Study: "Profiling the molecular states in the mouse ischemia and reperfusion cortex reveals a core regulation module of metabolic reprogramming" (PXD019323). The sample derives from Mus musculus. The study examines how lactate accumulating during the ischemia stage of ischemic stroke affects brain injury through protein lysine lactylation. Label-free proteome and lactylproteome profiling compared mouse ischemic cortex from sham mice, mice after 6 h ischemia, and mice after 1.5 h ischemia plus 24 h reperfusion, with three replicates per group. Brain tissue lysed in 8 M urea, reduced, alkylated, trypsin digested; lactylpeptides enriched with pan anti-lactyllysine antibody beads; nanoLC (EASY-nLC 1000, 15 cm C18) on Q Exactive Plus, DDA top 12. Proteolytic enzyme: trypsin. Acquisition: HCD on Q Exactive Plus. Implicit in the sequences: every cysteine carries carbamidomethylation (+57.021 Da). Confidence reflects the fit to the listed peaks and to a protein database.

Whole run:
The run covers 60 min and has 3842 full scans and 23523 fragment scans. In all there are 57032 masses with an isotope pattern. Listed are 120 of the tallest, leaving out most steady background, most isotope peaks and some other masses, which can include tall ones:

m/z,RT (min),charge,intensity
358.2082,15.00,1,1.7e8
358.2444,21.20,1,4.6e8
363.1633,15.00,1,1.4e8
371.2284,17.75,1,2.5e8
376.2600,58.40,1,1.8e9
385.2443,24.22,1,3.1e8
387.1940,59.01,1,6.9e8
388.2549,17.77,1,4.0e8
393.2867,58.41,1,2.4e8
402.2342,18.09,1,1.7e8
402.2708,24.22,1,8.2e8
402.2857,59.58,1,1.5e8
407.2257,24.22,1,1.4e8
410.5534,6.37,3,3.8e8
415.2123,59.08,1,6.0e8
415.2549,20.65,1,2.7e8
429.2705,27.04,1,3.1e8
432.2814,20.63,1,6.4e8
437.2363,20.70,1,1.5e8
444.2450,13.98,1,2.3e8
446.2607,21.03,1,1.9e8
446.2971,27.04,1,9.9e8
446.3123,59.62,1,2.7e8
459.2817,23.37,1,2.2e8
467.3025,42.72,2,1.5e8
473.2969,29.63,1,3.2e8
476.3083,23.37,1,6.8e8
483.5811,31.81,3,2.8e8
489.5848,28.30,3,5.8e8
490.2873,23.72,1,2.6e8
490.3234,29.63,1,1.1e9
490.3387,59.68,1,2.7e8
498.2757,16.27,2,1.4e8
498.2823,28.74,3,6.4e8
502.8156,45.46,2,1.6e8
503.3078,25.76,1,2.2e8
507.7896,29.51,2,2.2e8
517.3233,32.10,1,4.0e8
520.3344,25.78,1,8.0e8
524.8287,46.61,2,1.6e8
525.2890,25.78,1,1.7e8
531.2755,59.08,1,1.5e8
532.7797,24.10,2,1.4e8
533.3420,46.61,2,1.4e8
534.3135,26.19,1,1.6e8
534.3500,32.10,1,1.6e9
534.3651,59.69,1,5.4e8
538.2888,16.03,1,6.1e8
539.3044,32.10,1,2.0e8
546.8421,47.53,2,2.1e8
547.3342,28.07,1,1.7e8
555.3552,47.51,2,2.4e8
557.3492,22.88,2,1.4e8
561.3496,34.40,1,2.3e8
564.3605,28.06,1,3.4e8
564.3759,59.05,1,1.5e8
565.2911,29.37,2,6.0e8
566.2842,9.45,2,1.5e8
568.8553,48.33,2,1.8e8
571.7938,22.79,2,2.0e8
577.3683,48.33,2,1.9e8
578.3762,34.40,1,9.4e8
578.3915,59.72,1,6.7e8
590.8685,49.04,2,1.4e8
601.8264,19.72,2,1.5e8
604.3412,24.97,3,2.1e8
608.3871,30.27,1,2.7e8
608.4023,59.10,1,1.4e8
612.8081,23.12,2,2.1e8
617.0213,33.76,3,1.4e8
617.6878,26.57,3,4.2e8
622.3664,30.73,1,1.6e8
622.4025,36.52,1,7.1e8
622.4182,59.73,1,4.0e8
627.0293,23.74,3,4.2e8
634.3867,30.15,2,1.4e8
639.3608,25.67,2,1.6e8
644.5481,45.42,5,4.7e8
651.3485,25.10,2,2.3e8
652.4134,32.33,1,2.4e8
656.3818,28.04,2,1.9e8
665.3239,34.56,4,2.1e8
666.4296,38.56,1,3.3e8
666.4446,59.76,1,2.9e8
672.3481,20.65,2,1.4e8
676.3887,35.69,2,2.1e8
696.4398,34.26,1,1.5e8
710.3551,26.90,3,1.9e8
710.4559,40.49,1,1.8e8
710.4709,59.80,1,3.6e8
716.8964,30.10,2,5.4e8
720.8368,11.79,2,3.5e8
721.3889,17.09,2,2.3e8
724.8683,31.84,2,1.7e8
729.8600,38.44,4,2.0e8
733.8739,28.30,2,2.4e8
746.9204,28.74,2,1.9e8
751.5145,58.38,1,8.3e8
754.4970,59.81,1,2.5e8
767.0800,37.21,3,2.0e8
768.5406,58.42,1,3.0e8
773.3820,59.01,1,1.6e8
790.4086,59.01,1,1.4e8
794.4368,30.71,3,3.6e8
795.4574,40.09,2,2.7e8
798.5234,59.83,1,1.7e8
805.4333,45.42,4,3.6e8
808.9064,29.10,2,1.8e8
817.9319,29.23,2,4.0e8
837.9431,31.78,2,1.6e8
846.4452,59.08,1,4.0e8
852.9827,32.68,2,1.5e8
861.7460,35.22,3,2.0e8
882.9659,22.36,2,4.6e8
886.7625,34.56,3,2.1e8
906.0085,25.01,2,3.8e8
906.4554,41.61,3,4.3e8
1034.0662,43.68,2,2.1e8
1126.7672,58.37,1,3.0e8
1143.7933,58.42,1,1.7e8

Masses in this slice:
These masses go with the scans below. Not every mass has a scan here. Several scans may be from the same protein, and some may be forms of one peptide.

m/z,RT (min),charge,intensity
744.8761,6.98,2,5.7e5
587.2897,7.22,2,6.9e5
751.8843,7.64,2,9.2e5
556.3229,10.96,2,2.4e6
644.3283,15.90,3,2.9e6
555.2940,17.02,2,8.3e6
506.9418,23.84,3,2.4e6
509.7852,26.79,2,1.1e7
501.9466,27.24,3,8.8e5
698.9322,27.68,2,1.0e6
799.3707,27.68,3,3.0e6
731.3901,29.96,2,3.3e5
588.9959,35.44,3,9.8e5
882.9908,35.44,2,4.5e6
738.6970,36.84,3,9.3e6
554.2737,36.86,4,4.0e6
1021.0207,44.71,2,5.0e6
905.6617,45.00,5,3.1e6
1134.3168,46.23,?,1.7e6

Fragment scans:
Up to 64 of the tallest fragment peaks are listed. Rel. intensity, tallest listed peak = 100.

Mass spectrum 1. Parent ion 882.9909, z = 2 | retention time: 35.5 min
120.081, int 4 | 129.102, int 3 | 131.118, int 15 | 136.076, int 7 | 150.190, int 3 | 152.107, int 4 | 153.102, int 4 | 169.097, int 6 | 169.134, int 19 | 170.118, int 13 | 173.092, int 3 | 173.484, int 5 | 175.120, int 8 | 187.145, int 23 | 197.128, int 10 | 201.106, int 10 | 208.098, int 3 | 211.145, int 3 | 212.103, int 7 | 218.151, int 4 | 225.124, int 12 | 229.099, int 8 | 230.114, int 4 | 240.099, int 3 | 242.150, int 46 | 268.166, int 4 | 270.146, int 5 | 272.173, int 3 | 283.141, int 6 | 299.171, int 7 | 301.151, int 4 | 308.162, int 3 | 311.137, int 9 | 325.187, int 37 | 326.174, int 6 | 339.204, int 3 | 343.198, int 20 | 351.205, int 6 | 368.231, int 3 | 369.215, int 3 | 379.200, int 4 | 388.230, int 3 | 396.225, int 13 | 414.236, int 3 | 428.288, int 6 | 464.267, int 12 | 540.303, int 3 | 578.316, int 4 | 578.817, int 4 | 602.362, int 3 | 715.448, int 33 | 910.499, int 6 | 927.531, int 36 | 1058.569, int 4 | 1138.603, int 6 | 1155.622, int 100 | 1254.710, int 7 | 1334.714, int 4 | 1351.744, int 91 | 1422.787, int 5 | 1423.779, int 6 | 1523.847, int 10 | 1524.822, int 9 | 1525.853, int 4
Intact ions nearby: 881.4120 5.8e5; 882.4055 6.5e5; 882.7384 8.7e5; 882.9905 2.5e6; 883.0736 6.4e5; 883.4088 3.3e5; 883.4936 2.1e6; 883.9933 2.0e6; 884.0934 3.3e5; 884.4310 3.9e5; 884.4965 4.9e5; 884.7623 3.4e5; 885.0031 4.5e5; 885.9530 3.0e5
Best hit: LQTAPVPMPDLK[hydroxyisobutyryl]NVR - fairly confident, 90%
Source protein: Microtubule-associated protein tau (Mapt, P10637)
Assigned peaks: 175.120 = y1, 388.230 = y3, 602.362 = y4, 715.448 = y5, 927.531 = y7, 464.267 = y7^2+, 1058.569 = y8, 1155.622 = y9, 578.316 = y9^2+, 1351.744 = y11, 1422.787 = y12, 242.150 = b2, 343.198 = b3, 414.236 = b4, 910.499 = y7-NH3, 1138.603 = y9-NH3, 1334.714 = y11-NH3, 225.124 = b2-NH3, 325.187 = b3-H2O, 326.174 = b3-NH3, 396.225 = b4-H2O, 169.097 = internal-AP, 169.134 = internal-PV-CO, 173.092 = internal-TA, 197.128 = internal-PV, 201.106 = internal-PM-CO, 212.103 = internal-QT-H2O, 229.099 = internal-PM, 230.114 = internal-QT, 268.166 = internal-APV, 270.146 = internal-TAP, 283.141 = internal-QTA-H2O, 301.151 = internal-QTA, 369.215 = internal-TAPV, 540.303 = internal-PDLK[hydroxyisobutyryl], 578.817 = y9^2+ iso1, 1423.779 = y12 iso1

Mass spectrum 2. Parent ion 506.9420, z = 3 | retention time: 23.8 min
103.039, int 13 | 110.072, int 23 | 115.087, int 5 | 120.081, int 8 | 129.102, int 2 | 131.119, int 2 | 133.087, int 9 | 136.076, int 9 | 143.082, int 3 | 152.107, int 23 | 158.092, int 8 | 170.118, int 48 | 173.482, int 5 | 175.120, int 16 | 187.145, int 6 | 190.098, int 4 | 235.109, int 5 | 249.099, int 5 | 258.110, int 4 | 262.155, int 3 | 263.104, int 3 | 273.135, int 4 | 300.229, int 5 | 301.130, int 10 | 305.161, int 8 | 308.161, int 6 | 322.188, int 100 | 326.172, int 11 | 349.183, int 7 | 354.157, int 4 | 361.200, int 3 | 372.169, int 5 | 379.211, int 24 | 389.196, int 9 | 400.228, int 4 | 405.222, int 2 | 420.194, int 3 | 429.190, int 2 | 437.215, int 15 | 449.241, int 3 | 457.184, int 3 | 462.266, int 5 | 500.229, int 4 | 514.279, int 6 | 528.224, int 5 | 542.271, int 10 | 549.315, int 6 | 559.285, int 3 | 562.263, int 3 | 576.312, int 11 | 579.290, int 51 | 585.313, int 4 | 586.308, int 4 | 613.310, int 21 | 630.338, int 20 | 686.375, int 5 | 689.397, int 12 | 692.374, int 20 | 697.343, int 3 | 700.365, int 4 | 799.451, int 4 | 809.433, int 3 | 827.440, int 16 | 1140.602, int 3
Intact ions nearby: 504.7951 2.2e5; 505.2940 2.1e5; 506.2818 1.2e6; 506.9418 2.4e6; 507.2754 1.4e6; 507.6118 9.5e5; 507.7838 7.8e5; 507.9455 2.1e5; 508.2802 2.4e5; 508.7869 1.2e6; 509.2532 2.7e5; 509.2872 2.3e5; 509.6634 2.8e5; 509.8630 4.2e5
Best hit: LQHYAK[hydroxyisobutyryl]IAADFR - fairly confident, 90%
Source protein: Heat shock protein 105 kDa (Hsph1, Q61699)
Assigned peaks: 175.120 = y1, 322.188 = y2, 437.215 = y3, 579.290 = y5, 692.374 = y6, 1140.602 = y9, 379.211 = b3, 542.271 = b4, 613.310 = b5, 827.440 = b6, 158.092 = y1-NH3, 305.161 = y2-NH3, 420.194 = y3-NH3, 562.263 = y5-NH3, 630.338 = y10-H2O^2+, 361.200 = b3-H2O, 809.433 = b6-H2O, 405.222 = b6-H2O^2+, 514.279 = a4, 585.313 = a5, 799.451 = a6, 115.087 = internal-AA-CO, 143.082 = internal-AA, 235.109 = internal-YA, 258.110 = internal-AAD, 263.104 = internal-DF, 273.135 = internal-HY-CO, 301.130 = internal-HY, 372.169 = internal-HYA, 429.190 = internal-QHY, 449.241 = internal-YAK[hydroxyisobutyryl], 500.229 = internal-QHYA, 110.072 = H immonium, 120.081 = F immonium, 136.076 = Y immonium

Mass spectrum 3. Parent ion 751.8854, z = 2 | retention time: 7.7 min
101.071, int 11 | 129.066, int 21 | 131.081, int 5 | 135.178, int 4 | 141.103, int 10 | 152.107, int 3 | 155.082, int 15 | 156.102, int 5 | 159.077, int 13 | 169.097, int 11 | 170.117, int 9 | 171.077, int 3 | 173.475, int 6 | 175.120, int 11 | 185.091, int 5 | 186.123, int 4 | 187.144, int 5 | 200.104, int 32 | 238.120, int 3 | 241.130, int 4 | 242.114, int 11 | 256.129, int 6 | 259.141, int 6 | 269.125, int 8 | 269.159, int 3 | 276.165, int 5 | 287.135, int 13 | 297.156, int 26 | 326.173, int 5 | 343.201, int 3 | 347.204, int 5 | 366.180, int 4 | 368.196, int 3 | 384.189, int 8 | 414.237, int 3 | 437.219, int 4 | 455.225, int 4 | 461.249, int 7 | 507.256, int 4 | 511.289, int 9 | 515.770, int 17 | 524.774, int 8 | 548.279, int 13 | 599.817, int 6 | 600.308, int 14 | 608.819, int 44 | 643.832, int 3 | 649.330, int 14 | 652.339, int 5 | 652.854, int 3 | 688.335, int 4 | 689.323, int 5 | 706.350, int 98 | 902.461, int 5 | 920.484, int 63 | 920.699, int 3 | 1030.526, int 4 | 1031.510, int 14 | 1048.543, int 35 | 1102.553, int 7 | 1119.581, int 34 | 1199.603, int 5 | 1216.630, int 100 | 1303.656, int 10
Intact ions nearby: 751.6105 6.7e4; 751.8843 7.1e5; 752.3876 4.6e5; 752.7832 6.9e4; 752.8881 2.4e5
Best hit: GAASPAQK[hydroxyisobutyryl]GTSNATR - fairly confident, 90%
Source protein: Microtubule-associated protein tau (Mapt, P10637)
Assigned peaks: 175.120 = y1, 276.165 = y2, 347.204 = y3, 461.249 = y4, 548.279 = y5, 649.330 = y6, 706.350 = y7, 920.484 = y8, 1048.543 = y9, 524.774 = y9^2+, 1119.581 = y10, 1216.630 = y11, 608.819 = y11^2+, 1303.656 = y12, 652.339 = y12^2+, 129.066 = b2, 200.104 = b3, 287.135 = b4, 384.189 = b5, 455.225 = b6, 259.141 = y2-NH3, 688.335 = y7-H2O, 689.323 = y7-NH3, 902.461 = y8-H2O, 1030.526 = y9-H2O, 1031.510 = y9-NH3, 515.770 = y9-H2O^2+, 1102.553 = y10-NH3, 1199.603 = y11-NH3, 599.817 = y11-H2O^2+, 600.308 = y11-NH3^2+, 643.832 = y12-NH3^2+, 269.125 = b4-H2O, 366.180 = b5-H2O, 437.219 = b6-H2O, 101.071 = a2, 131.081 = internal-AS-CO, 141.103 = internal-PA-CO, 159.077 = internal-AS, 169.097 = internal-PA, 185.091 = internal-SP, 238.120 = internal-ASP-H2O, 256.129 = internal-ASP, 297.156 = internal-PAQ, 343.201 = internal-QK[hydroxyisobutyryl], 414.237 = internal-AQK[hydroxyisobutyryl], 511.289 = internal-PAQK[hydroxyisobutyryl]

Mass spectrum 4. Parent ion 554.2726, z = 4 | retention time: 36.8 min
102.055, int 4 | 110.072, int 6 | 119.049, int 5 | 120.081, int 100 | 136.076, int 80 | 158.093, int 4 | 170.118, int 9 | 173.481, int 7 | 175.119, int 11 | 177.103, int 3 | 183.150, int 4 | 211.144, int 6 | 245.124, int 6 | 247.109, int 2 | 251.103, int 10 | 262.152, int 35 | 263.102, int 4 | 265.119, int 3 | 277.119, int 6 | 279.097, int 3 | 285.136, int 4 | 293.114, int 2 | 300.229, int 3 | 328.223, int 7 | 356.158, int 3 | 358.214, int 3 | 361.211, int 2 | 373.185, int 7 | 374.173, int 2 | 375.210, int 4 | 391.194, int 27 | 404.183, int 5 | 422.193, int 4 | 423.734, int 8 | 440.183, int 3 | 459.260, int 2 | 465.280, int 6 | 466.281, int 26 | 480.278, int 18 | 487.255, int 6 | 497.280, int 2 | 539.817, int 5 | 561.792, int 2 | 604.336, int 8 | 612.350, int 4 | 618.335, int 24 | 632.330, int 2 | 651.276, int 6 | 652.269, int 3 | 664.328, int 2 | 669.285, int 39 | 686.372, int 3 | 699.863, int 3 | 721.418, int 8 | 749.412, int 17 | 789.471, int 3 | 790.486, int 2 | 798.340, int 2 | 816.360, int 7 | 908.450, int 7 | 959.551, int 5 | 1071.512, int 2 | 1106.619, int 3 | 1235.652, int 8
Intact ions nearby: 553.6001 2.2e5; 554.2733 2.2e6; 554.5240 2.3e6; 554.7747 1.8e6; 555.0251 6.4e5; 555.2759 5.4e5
Best hit: LK[hydroxyisobutyryl]HFHPLFEYFDYESR - fairly confident, 90%
Source protein: Vacuolar protein sorting-associated protein 35 (Vps35, Q9EQH3)
Assigned peaks: 175.119 = y1, 262.152 = y2, 391.194 = y3, 669.285 = y5, 816.360 = y6, 328.223 = b2, 465.280 = b3, 612.350 = b4, 749.412 = b5, 375.210 = b5^2+, 423.734 = b6^2+, 959.551 = b7, 480.278 = b7^2+, 1106.619 = b8, 1235.652 = b9, 618.335 = b9^2+, 699.863 = b10^2+, 158.093 = y1-NH3, 245.124 = y2-NH3, 373.185 = y3-H2O, 374.173 = y3-NH3, 651.276 = y5-H2O, 798.340 = y6-H2O, 300.229 = a2, 721.418 = a5, 183.150 = internal-PL-CO, 211.144 = internal-PL, 251.103 = internal-DY-CO, 263.102 = internal-FD, 265.119 = internal-EY-CO, 277.119 = internal-FE, 279.097 = internal-DY, 285.136 = internal-HF, 293.114 = internal-EY, 358.214 = internal-PLF, 422.193 = internal-HFH, 440.183 = internal-FEY, 487.255 = internal-PLFE, 102.055 = E immonium, 110.072 = H immonium, 120.081 = F immonium, 136.076 = Y immonium

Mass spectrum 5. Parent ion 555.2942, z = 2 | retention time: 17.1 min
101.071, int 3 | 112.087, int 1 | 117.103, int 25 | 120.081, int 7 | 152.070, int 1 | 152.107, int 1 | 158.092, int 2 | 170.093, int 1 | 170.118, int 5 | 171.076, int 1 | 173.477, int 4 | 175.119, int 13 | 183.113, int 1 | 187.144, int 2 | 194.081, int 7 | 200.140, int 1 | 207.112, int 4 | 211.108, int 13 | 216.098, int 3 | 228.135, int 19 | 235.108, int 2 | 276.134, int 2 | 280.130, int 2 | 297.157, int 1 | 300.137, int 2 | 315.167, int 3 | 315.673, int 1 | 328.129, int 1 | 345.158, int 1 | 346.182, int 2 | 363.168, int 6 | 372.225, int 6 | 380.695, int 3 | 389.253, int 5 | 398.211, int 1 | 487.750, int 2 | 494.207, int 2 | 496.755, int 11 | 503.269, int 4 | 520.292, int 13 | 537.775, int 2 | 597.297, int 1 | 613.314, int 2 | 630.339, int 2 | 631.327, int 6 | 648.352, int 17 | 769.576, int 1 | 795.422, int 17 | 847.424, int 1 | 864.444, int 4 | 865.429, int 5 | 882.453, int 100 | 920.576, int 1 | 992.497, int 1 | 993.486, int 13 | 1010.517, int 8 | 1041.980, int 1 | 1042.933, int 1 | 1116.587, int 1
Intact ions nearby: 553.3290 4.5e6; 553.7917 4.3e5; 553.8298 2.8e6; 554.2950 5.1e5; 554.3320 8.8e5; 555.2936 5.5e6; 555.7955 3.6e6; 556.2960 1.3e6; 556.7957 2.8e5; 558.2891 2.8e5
Best hit: VQSFQMK[hydroxyisobutyryl]R - fairly confident, 90%
Source protein: Vacuolar protein sorting-associated protein 35 (Vps35, Q9EQH3)
Assigned peaks: 175.119 = y1, 389.253 = y2, 520.292 = y3, 648.352 = y4, 795.422 = y5, 398.211 = y5^2+, 882.453 = y6, 1010.517 = y7, 228.135 = b2, 315.167 = b3, 158.092 = y1-NH3, 372.225 = y2-NH3, 503.269 = y3-NH3, 630.339 = y4-H2O, 631.327 = y4-NH3, 864.444 = y6-H2O, 865.429 = y6-NH3, 992.497 = y7-H2O, 993.486 = y7-NH3, 496.755 = y7-H2O^2+, 211.108 = b2-NH3, 297.157 = b3-H2O, 200.140 = a2, 207.112 = internal-SF-CO, 216.098 = internal-QS, 235.108 = internal-SF, 276.134 = internal-FQ, 345.158 = internal-QSF-H2O, 346.182 = internal-MK[hydroxyisobutyryl], 363.168 = internal-QSF, 494.207 = internal-SFQM, 101.071 = Q immonium, 112.087 = R-NH3 immonium, 120.081 = F immonium

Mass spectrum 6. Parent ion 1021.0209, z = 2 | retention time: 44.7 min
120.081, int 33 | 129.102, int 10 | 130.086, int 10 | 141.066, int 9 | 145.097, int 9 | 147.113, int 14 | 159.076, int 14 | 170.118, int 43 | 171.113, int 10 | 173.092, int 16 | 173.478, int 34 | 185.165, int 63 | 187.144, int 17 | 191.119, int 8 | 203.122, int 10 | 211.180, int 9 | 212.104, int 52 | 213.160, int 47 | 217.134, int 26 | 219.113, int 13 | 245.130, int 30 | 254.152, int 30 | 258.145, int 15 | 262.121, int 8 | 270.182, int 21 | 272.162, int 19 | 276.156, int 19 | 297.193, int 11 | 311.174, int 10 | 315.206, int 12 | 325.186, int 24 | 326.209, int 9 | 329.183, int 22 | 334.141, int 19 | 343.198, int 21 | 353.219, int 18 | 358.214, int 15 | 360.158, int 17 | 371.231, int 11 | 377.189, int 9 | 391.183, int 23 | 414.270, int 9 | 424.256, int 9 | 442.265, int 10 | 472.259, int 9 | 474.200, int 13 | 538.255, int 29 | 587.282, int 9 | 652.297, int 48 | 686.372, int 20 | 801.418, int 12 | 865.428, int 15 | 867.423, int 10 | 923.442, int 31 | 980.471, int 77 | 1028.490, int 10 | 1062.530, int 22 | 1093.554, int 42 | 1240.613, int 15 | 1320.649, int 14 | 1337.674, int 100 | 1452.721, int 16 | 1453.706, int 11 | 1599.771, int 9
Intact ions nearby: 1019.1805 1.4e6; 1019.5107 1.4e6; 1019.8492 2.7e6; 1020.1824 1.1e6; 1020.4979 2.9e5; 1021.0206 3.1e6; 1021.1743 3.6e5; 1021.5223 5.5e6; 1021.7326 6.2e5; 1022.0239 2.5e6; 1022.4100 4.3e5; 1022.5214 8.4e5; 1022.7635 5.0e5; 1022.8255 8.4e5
Best hit: VLGTAFDPFLGGK[hydroxyisobutyryl]NFDEK - fairly confident, 90%
Source protein: Heat shock protein 105 kDa (Hsph1, Q61699)
Assigned peaks: 147.113 = y1, 276.156 = y2, 391.183 = y3, 538.255 = y4, 652.297 = y5, 923.442 = y7, 980.471 = y8, 1093.554 = y9, 1240.613 = y10, 1337.674 = y11, 1452.721 = y12, 1599.771 = y13, 213.160 = b2, 270.182 = b3, 371.231 = b4, 442.265 = b5, 801.418 = b8, 129.102 = y1-H2O, 130.086 = y1-NH3, 258.145 = y2-H2O, 1320.649 = y11-NH3, 353.219 = b4-H2O, 424.256 = b5-H2O, 686.372 = b13-H2O^2+, 185.165 = a2, 414.270 = a5, 141.066 = internal-GT-H2O, 145.097 = internal-TA-CO, 159.076 = internal-GT, 171.113 = internal-LG, 173.092 = internal-TA, 191.119 = internal-AF-CO, 217.134 = internal-PF-CO, 219.113 = internal-AF, 245.130 = internal-PF, 262.121 = internal-NF, 272.162 = internal-GK[hydroxyisobutyryl], 329.183 = internal-K[hydroxyisobutyryl]N, 334.141 = internal-AFD, 343.198 = internal-LGTA, 358.214 = internal-PFL, 360.158 = internal-FDP, 472.259 = internal-PFLGG, 120.081 = F immonium

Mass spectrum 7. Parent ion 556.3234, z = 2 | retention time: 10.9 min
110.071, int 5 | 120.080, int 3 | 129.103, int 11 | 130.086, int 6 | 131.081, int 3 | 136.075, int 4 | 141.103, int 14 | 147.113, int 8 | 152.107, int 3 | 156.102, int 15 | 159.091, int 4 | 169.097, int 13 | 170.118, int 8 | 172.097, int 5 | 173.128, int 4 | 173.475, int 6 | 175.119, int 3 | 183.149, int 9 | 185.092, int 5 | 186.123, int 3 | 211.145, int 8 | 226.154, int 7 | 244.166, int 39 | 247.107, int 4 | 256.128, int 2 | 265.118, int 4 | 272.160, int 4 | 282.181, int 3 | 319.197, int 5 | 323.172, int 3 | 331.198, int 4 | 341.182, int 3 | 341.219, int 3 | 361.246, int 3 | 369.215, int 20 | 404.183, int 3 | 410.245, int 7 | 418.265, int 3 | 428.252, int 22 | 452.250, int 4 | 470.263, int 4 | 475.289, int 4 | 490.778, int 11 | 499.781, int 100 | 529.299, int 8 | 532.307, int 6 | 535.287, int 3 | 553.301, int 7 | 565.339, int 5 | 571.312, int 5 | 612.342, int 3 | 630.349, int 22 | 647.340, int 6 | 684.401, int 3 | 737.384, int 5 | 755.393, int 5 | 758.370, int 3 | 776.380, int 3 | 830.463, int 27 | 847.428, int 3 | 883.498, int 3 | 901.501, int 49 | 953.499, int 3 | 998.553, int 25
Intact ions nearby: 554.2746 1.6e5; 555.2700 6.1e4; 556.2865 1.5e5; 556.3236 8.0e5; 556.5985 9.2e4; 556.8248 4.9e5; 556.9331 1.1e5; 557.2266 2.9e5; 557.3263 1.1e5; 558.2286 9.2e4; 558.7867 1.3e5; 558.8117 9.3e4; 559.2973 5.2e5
Best hit: IPAK[Lactyl]TTPSPK - fairly confident, 90%
Source protein: Microtubule-associated protein tau (Mapt, P10637)
Assigned peaks: 147.113 = y1, 244.166 = y2, 331.198 = y3, 428.252 = y4, 529.299 = y5, 630.349 = y6, 830.463 = y7, 901.501 = y8, 998.553 = y9, 499.781 = y9^2+, 211.145 = b2, 282.181 = b3, 684.401 = b6, 129.103 = y1-H2O, 130.086 = y1-NH3, 226.154 = y2-H2O, 410.245 = y4-H2O, 612.342 = y6-H2O, 883.498 = y8-H2O, 490.778 = y9-H2O^2+, 565.339 = b5-H2O, 183.149 = a2, 141.103 = internal-PA-CO, 169.097 = internal-PA, 185.092 = internal-PS, 272.160 = internal-AK[Lactyl], 369.215 = internal-PAK[Lactyl], 470.263 = internal-PAK[Lactyl]T, 571.312 = internal-PAK[Lactyl]TT

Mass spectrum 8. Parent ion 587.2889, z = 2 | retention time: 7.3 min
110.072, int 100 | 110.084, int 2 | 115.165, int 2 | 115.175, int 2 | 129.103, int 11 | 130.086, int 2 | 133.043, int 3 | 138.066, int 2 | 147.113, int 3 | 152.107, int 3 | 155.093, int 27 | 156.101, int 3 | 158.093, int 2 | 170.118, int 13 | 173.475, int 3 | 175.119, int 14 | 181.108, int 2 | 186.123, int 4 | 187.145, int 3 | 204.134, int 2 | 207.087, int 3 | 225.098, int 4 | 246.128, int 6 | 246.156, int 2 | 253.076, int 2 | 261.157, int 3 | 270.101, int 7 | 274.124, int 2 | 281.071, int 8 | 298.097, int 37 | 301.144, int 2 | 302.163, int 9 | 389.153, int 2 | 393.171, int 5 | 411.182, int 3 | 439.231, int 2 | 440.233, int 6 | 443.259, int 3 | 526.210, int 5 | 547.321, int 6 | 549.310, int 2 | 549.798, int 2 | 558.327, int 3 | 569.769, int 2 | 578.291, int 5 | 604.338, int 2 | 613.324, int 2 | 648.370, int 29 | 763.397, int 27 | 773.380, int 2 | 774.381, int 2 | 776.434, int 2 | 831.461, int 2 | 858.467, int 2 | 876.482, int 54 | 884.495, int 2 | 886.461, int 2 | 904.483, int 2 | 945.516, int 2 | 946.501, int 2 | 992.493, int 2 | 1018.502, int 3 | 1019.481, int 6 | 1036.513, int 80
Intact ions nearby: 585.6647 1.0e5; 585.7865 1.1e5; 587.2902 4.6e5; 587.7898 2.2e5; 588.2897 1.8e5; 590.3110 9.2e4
Best hit: HCLDTSK[hydroxyisobutyryl]AR - fairly confident, 90%
Source protein: Long-chain fatty acid transport protein 4 (Slc27a4, Q91VE0)
Assigned peaks: 175.119 = y1, 246.156 = y2, 547.321 = y4, 648.370 = y5, 763.397 = y6, 876.482 = y7, 1036.513 = y8, 298.097 = b2, 411.182 = b3, 526.210 = b4, 158.093 = y1-NH3, 443.259 = y3-NH3, 858.467 = y7-H2O, 1018.502 = y8-H2O, 1019.481 = y8-NH3, 393.171 = b3-H2O, 270.101 = a2, 246.128 = internal-CL-CO, 274.124 = internal-CL, 389.153 = internal-CLD, 110.072 = H immonium, 133.043 = C(cam) immonium

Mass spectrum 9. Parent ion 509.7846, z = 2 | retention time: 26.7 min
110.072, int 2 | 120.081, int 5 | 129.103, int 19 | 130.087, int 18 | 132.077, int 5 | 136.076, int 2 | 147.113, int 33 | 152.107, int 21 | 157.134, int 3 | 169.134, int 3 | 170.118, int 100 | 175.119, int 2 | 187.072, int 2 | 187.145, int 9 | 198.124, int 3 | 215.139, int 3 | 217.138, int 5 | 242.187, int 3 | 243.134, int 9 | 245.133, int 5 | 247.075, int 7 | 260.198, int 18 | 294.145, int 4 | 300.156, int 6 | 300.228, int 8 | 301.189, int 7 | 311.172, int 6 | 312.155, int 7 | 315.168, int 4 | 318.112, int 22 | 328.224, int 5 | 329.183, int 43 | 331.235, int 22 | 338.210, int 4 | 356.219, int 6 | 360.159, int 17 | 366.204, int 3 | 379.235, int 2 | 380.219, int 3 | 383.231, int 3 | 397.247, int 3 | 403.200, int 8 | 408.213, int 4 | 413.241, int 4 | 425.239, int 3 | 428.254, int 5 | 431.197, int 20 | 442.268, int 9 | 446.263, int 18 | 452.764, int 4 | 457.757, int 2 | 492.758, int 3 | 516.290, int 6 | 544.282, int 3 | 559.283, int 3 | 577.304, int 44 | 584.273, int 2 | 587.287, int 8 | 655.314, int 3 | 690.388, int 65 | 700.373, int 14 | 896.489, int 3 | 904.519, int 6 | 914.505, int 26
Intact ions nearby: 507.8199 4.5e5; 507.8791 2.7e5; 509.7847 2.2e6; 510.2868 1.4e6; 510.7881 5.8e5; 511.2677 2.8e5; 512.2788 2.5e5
Best hit: NK[hydroxyisobutyryl]LMDALK - fairly confident, 90%
Source protein: Vacuolar protein sorting-associated protein 35 (Vps35, Q9EQH3) (or a close relative)
Assigned peaks: 147.113 = y1, 260.198 = y2, 331.235 = y3, 446.263 = y4, 577.304 = y5, 690.388 = y6, 904.519 = y7, 452.764 = y7^2+, 329.183 = b2, 442.268 = b3, 129.103 = y1-H2O, 130.087 = y1-NH3, 242.187 = y2-H2O, 428.254 = y4-H2O, 311.172 = b2-H2O, 312.155 = b2-NH3, 425.239 = b3-NH3, 301.189 = a2, 187.072 = internal-DA, 217.138 = internal-LM-CO, 245.133 = internal-LM, 247.075 = internal-MD, 300.156 = internal-DAL, 300.228 = internal-K[hydroxyisobutyryl]L-CO, 318.112 = internal-MDA, 328.224 = internal-K[hydroxyisobutyryl]L, 360.159 = internal-LMD, 431.197 = internal-LMDA

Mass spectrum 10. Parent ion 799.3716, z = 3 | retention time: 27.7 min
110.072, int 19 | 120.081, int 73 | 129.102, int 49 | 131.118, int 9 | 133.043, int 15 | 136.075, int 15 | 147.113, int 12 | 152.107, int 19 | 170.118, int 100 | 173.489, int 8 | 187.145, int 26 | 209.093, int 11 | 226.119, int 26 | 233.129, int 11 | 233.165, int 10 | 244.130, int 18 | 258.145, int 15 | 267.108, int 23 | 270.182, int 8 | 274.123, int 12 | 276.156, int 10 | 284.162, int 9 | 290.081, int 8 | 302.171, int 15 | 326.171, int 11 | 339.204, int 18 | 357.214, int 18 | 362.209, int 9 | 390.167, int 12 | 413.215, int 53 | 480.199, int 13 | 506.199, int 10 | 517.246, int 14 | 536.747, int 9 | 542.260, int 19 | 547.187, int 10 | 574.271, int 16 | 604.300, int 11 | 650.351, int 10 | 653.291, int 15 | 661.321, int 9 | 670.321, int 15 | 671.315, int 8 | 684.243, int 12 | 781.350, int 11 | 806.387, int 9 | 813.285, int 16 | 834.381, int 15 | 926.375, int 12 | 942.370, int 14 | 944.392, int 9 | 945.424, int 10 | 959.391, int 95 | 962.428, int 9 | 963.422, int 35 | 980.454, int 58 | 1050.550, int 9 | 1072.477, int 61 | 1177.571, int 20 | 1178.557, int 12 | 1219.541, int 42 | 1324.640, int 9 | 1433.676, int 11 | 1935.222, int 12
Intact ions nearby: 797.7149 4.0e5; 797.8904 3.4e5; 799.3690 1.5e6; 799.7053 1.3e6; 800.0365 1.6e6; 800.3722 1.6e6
Best hit: DKLCGPYEK[hydroxyisobutyryl]FICEQEHEK - fairly confident, 90%
Source protein: Heat shock protein 105 kDa (Hsph1, Q61699)
Assigned peaks: 147.113 = y1, 276.156 = y2, 413.215 = y3, 542.260 = y4, 670.321 = y5, 959.391 = y7, 480.199 = y7^2+, 1072.477 = y8, 536.747 = y8^2+, 1219.541 = y9, 1433.676 = y10, 244.130 = b2, 357.214 = b3, 517.246 = b4, 574.271 = b5, 671.315 = b6, 834.381 = b7, 963.422 = b8, 1177.571 = b9, 1324.640 = b10, 129.102 = y1-H2O, 258.145 = y2-H2O, 653.291 = y5-NH3, 781.350 = y6-H2O, 942.370 = y7-NH3, 226.119 = b2-H2O, 339.204 = b3-H2O, 945.424 = b8-H2O, 806.387 = a7, 267.108 = internal-EH, 274.123 = internal-LC, 290.081 = internal-CE, 362.209 = internal-K[hydroxyisobutyryl]F, 390.167 = internal-PYE, 547.187 = internal-CEQE, 604.300 = internal-PYEK[hydroxyisobutyryl], 110.072 = H immonium, 120.081 = F immonium, 133.043 = C(cam) immonium, 136.075 = Y immonium

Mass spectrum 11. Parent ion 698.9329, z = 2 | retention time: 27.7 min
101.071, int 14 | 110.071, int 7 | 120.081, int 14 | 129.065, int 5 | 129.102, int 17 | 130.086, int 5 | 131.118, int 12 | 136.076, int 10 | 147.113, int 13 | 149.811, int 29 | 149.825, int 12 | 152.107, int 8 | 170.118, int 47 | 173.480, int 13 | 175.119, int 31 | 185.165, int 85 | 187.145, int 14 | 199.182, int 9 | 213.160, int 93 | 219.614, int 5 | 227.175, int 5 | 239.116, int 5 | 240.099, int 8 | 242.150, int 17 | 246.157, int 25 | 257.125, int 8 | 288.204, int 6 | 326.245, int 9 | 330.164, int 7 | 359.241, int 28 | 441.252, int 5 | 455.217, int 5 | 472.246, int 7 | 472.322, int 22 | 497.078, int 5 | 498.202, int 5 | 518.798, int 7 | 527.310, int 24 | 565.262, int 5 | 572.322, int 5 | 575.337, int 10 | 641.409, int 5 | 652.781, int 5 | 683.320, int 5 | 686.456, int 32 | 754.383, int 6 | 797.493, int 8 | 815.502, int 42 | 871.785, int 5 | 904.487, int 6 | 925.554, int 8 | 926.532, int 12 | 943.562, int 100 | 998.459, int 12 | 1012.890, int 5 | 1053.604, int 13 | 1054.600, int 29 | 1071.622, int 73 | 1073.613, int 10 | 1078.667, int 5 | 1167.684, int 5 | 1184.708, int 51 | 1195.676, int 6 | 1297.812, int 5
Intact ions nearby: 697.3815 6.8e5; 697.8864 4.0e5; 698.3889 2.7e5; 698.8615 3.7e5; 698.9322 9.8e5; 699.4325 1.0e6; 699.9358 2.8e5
Best hit: VLLQQEK[hydroxyisobutyryl]IIAR - fairly confident, 90%
Source protein: Calcium-independent phospholipase A2-gamma (Pnpla8, Q8K1N1)
Assigned peaks: 175.119 = y1, 246.157 = y2, 359.241 = y3, 472.322 = y4, 686.456 = y5, 815.502 = y6, 943.562 = y7, 1071.622 = y8, 1184.708 = y9, 213.160 = b2, 326.245 = b3, 797.493 = y6-H2O, 925.554 = y7-H2O, 926.532 = y7-NH3, 1053.604 = y8-H2O, 1054.600 = y8-NH3, 527.310 = y8-H2O^2+, 1167.684 = y9-NH3, 185.165 = a2, 199.182 = internal-LL-CO, 227.175 = internal-LL, 242.150 = internal-LQ, 257.125 = internal-QQ, 101.071 = Q immonium

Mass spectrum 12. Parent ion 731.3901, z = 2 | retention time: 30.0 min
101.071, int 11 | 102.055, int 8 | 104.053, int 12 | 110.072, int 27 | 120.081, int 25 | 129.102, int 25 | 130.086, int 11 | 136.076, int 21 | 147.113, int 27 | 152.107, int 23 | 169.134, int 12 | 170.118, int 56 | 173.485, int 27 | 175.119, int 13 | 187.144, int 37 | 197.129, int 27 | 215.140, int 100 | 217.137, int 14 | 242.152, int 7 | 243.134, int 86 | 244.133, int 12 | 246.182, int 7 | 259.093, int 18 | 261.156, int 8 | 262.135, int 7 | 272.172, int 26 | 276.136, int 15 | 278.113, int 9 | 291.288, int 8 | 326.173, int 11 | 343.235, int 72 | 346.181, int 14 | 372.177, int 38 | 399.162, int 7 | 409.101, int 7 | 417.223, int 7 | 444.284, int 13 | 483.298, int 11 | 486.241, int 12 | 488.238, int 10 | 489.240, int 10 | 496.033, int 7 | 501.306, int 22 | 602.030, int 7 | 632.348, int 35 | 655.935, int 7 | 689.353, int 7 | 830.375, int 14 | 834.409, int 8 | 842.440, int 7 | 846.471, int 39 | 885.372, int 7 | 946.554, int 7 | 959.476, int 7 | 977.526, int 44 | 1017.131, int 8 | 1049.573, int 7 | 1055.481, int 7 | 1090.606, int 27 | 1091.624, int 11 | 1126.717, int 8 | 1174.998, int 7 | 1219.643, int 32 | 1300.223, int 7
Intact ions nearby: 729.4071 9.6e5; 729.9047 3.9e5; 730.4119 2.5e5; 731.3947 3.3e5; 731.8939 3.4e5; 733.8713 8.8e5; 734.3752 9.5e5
Best hit: LEELMK[hydroxyisobutyryl]MGTPVK - fairly confident, 90%
Source protein: Heat shock protein 105 kDa (Hsph1, Q61699)
Assigned peaks: 147.113 = y1, 246.182 = y2, 343.235 = y3, 444.284 = y4, 501.306 = y5, 632.348 = y6, 846.471 = y7, 977.526 = y8, 1090.606 = y9, 1219.643 = y10, 243.134 = b2, 372.177 = b3, 129.102 = y1-H2O, 130.086 = y1-NH3, 483.298 = y5-H2O, 215.140 = a2, 169.134 = internal-PV-CO, 197.129 = internal-PV, 259.093 = internal-EE, 346.181 = internal-MK[hydroxyisobutyryl], 102.055 = E immonium, 104.053 = M immonium

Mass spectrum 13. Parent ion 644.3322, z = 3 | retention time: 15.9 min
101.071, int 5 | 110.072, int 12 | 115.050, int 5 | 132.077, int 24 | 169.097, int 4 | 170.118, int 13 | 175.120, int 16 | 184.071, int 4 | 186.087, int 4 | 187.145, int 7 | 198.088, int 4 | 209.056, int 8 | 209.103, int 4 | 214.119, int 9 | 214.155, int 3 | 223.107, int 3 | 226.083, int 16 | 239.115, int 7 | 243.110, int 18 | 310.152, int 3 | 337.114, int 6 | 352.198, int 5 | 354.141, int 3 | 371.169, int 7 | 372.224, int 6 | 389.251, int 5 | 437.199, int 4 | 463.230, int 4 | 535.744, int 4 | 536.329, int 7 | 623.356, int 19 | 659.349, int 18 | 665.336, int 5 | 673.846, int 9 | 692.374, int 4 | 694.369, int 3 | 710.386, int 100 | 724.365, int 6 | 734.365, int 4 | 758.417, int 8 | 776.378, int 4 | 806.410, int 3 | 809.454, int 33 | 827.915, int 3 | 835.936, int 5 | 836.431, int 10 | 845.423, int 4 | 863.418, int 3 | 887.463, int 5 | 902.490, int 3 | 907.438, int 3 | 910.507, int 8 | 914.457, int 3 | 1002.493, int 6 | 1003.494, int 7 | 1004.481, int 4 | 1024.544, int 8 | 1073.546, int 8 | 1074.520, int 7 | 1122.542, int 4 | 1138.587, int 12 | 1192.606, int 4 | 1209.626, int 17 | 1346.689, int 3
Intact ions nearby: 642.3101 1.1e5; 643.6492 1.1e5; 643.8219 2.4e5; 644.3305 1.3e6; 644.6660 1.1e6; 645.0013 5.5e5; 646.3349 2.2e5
Best hit: NQQITHANNTVSSFK[hydroxyisobutyryl]R - fairly confident, 90%
Source protein: Heat shock protein 105 kDa (Hsph1, Q61699)
Assigned peaks: 175.120 = y1, 389.251 = y2, 536.329 = y3, 623.356 = y4, 710.386 = y5, 809.454 = y6, 910.507 = y7, 1024.544 = y8, 1138.587 = y9, 1209.626 = y10, 1346.689 = y11, 673.846 = y11^2+, 724.365 = y12^2+, 243.110 = b2, 371.169 = b3, 907.438 = b8, 1122.542 = b10, 372.224 = y2-NH3, 692.374 = y5-H2O, 1192.606 = y10-NH3, 665.336 = y11-NH3^2+, 835.936 = y14-H2O^2+, 836.431 = y14-NH3^2+, 226.083 = b2-NH3, 354.141 = b3-NH3, 776.378 = b7-NH3, 186.087 = internal-AN, 209.103 = internal-HA, 239.115 = internal-TH, 310.152 = internal-THA, 352.198 = internal-ITH, 101.071 = Q immonium, 110.072 = H immonium

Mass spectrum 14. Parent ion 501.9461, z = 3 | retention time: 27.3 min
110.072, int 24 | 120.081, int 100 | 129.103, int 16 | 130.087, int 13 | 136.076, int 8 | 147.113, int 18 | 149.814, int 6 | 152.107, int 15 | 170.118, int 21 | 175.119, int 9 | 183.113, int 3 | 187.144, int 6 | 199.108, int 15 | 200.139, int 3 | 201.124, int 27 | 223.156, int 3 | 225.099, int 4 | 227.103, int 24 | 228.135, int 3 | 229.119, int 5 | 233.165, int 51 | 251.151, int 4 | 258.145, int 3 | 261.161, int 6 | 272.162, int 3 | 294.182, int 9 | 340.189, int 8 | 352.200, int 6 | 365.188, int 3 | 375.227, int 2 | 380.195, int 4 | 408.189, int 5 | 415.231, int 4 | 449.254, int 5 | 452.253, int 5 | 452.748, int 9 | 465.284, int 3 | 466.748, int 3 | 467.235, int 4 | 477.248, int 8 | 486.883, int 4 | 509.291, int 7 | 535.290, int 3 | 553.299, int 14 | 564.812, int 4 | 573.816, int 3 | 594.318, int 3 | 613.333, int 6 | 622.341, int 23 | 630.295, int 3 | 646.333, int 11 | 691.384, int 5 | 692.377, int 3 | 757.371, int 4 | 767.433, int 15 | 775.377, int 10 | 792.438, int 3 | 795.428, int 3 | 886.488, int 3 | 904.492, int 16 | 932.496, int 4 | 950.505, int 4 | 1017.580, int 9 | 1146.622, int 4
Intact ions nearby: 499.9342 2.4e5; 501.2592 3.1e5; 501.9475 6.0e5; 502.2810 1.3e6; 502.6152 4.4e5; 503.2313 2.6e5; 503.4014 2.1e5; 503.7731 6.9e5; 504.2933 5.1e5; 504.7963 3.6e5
Best hit: FLPELHK[hydroxyisobutyryl]TGTFK - fairly confident, 90%
Source protein: Long-chain fatty acid transport protein 4 (Slc27a4, Q91VE0)
Assigned peaks: 147.113 = y1, 294.182 = y2, 452.253 = y4, 553.299 = y5, 767.433 = y6, 904.492 = y7, 452.748 = y7^2+, 1017.580 = y8, 509.291 = y8^2+, 1146.622 = y9, 573.816 = y9^2+, 622.341 = y10^2+, 415.231 = y10^3+, 261.161 = b2, 129.103 = y1-H2O, 130.087 = y1-NH3, 535.290 = y5-H2O, 886.488 = y7-H2O, 564.812 = y9-H2O^2+, 613.333 = y10-H2O^2+, 233.165 = a2, 199.108 = internal-PE-CO, 223.156 = internal-LH-CO, 227.103 = internal-PE, 251.151 = internal-LH, 340.189 = internal-LPE, 352.200 = internal-HK[hydroxyisobutyryl], 380.195 = internal-ELH, 465.284 = internal-LHK[hydroxyisobutyryl], 477.248 = internal-PELH, 691.384 = internal-PELHK[hydroxyisobutyryl], 110.072 = H immonium, 120.081 = F immonium

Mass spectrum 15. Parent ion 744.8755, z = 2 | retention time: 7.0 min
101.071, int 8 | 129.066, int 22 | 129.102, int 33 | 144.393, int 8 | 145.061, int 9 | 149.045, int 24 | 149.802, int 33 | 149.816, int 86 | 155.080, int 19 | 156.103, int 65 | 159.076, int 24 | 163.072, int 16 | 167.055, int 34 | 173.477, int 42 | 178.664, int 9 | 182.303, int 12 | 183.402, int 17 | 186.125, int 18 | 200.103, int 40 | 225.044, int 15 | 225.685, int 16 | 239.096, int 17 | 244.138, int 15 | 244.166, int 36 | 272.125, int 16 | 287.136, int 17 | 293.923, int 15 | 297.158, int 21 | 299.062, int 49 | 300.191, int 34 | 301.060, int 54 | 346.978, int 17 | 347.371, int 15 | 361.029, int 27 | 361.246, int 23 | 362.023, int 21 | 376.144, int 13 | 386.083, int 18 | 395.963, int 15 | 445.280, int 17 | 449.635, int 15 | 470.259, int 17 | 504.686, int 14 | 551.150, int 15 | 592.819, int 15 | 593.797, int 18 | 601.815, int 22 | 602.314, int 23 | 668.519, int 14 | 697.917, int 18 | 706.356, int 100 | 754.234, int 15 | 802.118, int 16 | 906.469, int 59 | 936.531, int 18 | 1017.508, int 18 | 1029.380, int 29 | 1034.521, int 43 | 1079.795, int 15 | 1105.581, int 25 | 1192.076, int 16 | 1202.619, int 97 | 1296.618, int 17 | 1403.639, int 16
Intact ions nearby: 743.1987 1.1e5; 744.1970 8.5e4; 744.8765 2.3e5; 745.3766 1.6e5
Against scan 3, this peptide measures about 14.02 Da lighter. Recurring here: that scan's b2, b3, b4 and y7. Moved by the same mass, divided by the ion's charge: scan 3's y8 to 906.469, y9 to 1034.521, y10 to 1105.581, y11 to 1202.619, y11^2+ to 601.815.
Best hit: GAASPAQK[Lactyl]GTSNATR - fairly confident, 90%
Source protein: Microtubule-associated protein tau (Mapt, P10637)
Assigned peaks: 706.356 = y7, 906.469 = y8, 1034.521 = y9, 1105.581 = y10, 1202.619 = y11, 601.815 = y11^2+, 129.066 = b2, 200.103 = b3, 287.136 = b4, 1017.508 = y9-NH3, 592.819 = y11-H2O^2+, 1296.618 = b14-H2O, 101.071 = a2, 297.158 = internal-PAQ, 602.314 = y11^2+ iso1

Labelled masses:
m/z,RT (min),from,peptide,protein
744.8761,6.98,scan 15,GAASPAQK[Lactyl]GTSNATR,Mapt
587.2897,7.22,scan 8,HCLDTSK[hydroxyisobutyryl]AR,Slc27a4
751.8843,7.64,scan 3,GAASPAQK[hydroxyisobutyryl]GTSNATR,Mapt
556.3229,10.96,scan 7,IPAK[Lactyl]TTPSPK,Mapt
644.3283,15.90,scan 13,NQQITHANNTVSSFK[hydroxyisobutyryl]R,Hsph1
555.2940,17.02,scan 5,VQSFQMK[hydroxyisobutyryl]R,Vps35
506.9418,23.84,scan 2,LQHYAK[hydroxyisobutyryl]IAADFR,Hsph1
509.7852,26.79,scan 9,NK[hydroxyisobutyryl]LMDALK,Vps35 (or a close relative)
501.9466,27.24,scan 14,FLPELHK[hydroxyisobutyryl]TGTFK,Slc27a4
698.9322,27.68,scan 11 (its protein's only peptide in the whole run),VLLQQEK[hydroxyisobutyryl]IIAR,Pnpla8 (rests on one peptide)
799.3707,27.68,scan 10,DKLCGPYEK[hydroxyisobutyryl]FICEQEHEK,Hsph1
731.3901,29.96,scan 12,LEELMK[hydroxyisobutyryl]MGTPVK,Hsph1
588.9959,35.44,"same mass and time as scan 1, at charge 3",LQTAPVPMPDLK[hydroxyisobutyryl]NVR,Mapt
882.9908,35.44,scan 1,LQTAPVPMPDLK[hydroxyisobutyryl]NVR,Mapt
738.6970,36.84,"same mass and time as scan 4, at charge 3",LK[hydroxyisobutyryl]HFHPLFEYFDYESR,Vps35
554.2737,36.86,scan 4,LK[hydroxyisobutyryl]HFHPLFEYFDYESR,Vps35
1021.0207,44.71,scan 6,VLGTAFDPFLGGK[hydroxyisobutyryl]NFDEK,Hsph1
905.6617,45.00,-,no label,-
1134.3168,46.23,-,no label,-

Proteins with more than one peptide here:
- Scans 1, 3, 7 and 15: 3 peptides of Microtubule-associated protein tau (Mapt, P10637). These scans cover residues 448-472 and 535-549 of its 733 residues.
- Scans 2, 6, 10, 12 and 13: 5 peptides of Heat shock protein 105 kDa (Hsph1, Q61699). These scans cover residues 54-69, 222-239, 648-665, 693-704 and 724-735 of its 858 residues.
- Scans 4, 5 and 9: 3 peptides of Vacuolar protein sorting-associated protein 35 (Vps35, Q9EQH3). These scans cover residues 25-32, 37-44 and 418-433 of its 796 residues. 1 of the peptides could also come from a close relative.
- Scans 8 and 14: 2 peptides of Long-chain fatty acid transport protein 4 (Slc27a4, Q91VE0). These scans cover residues 167-175 and 584-595 of its 643 residues.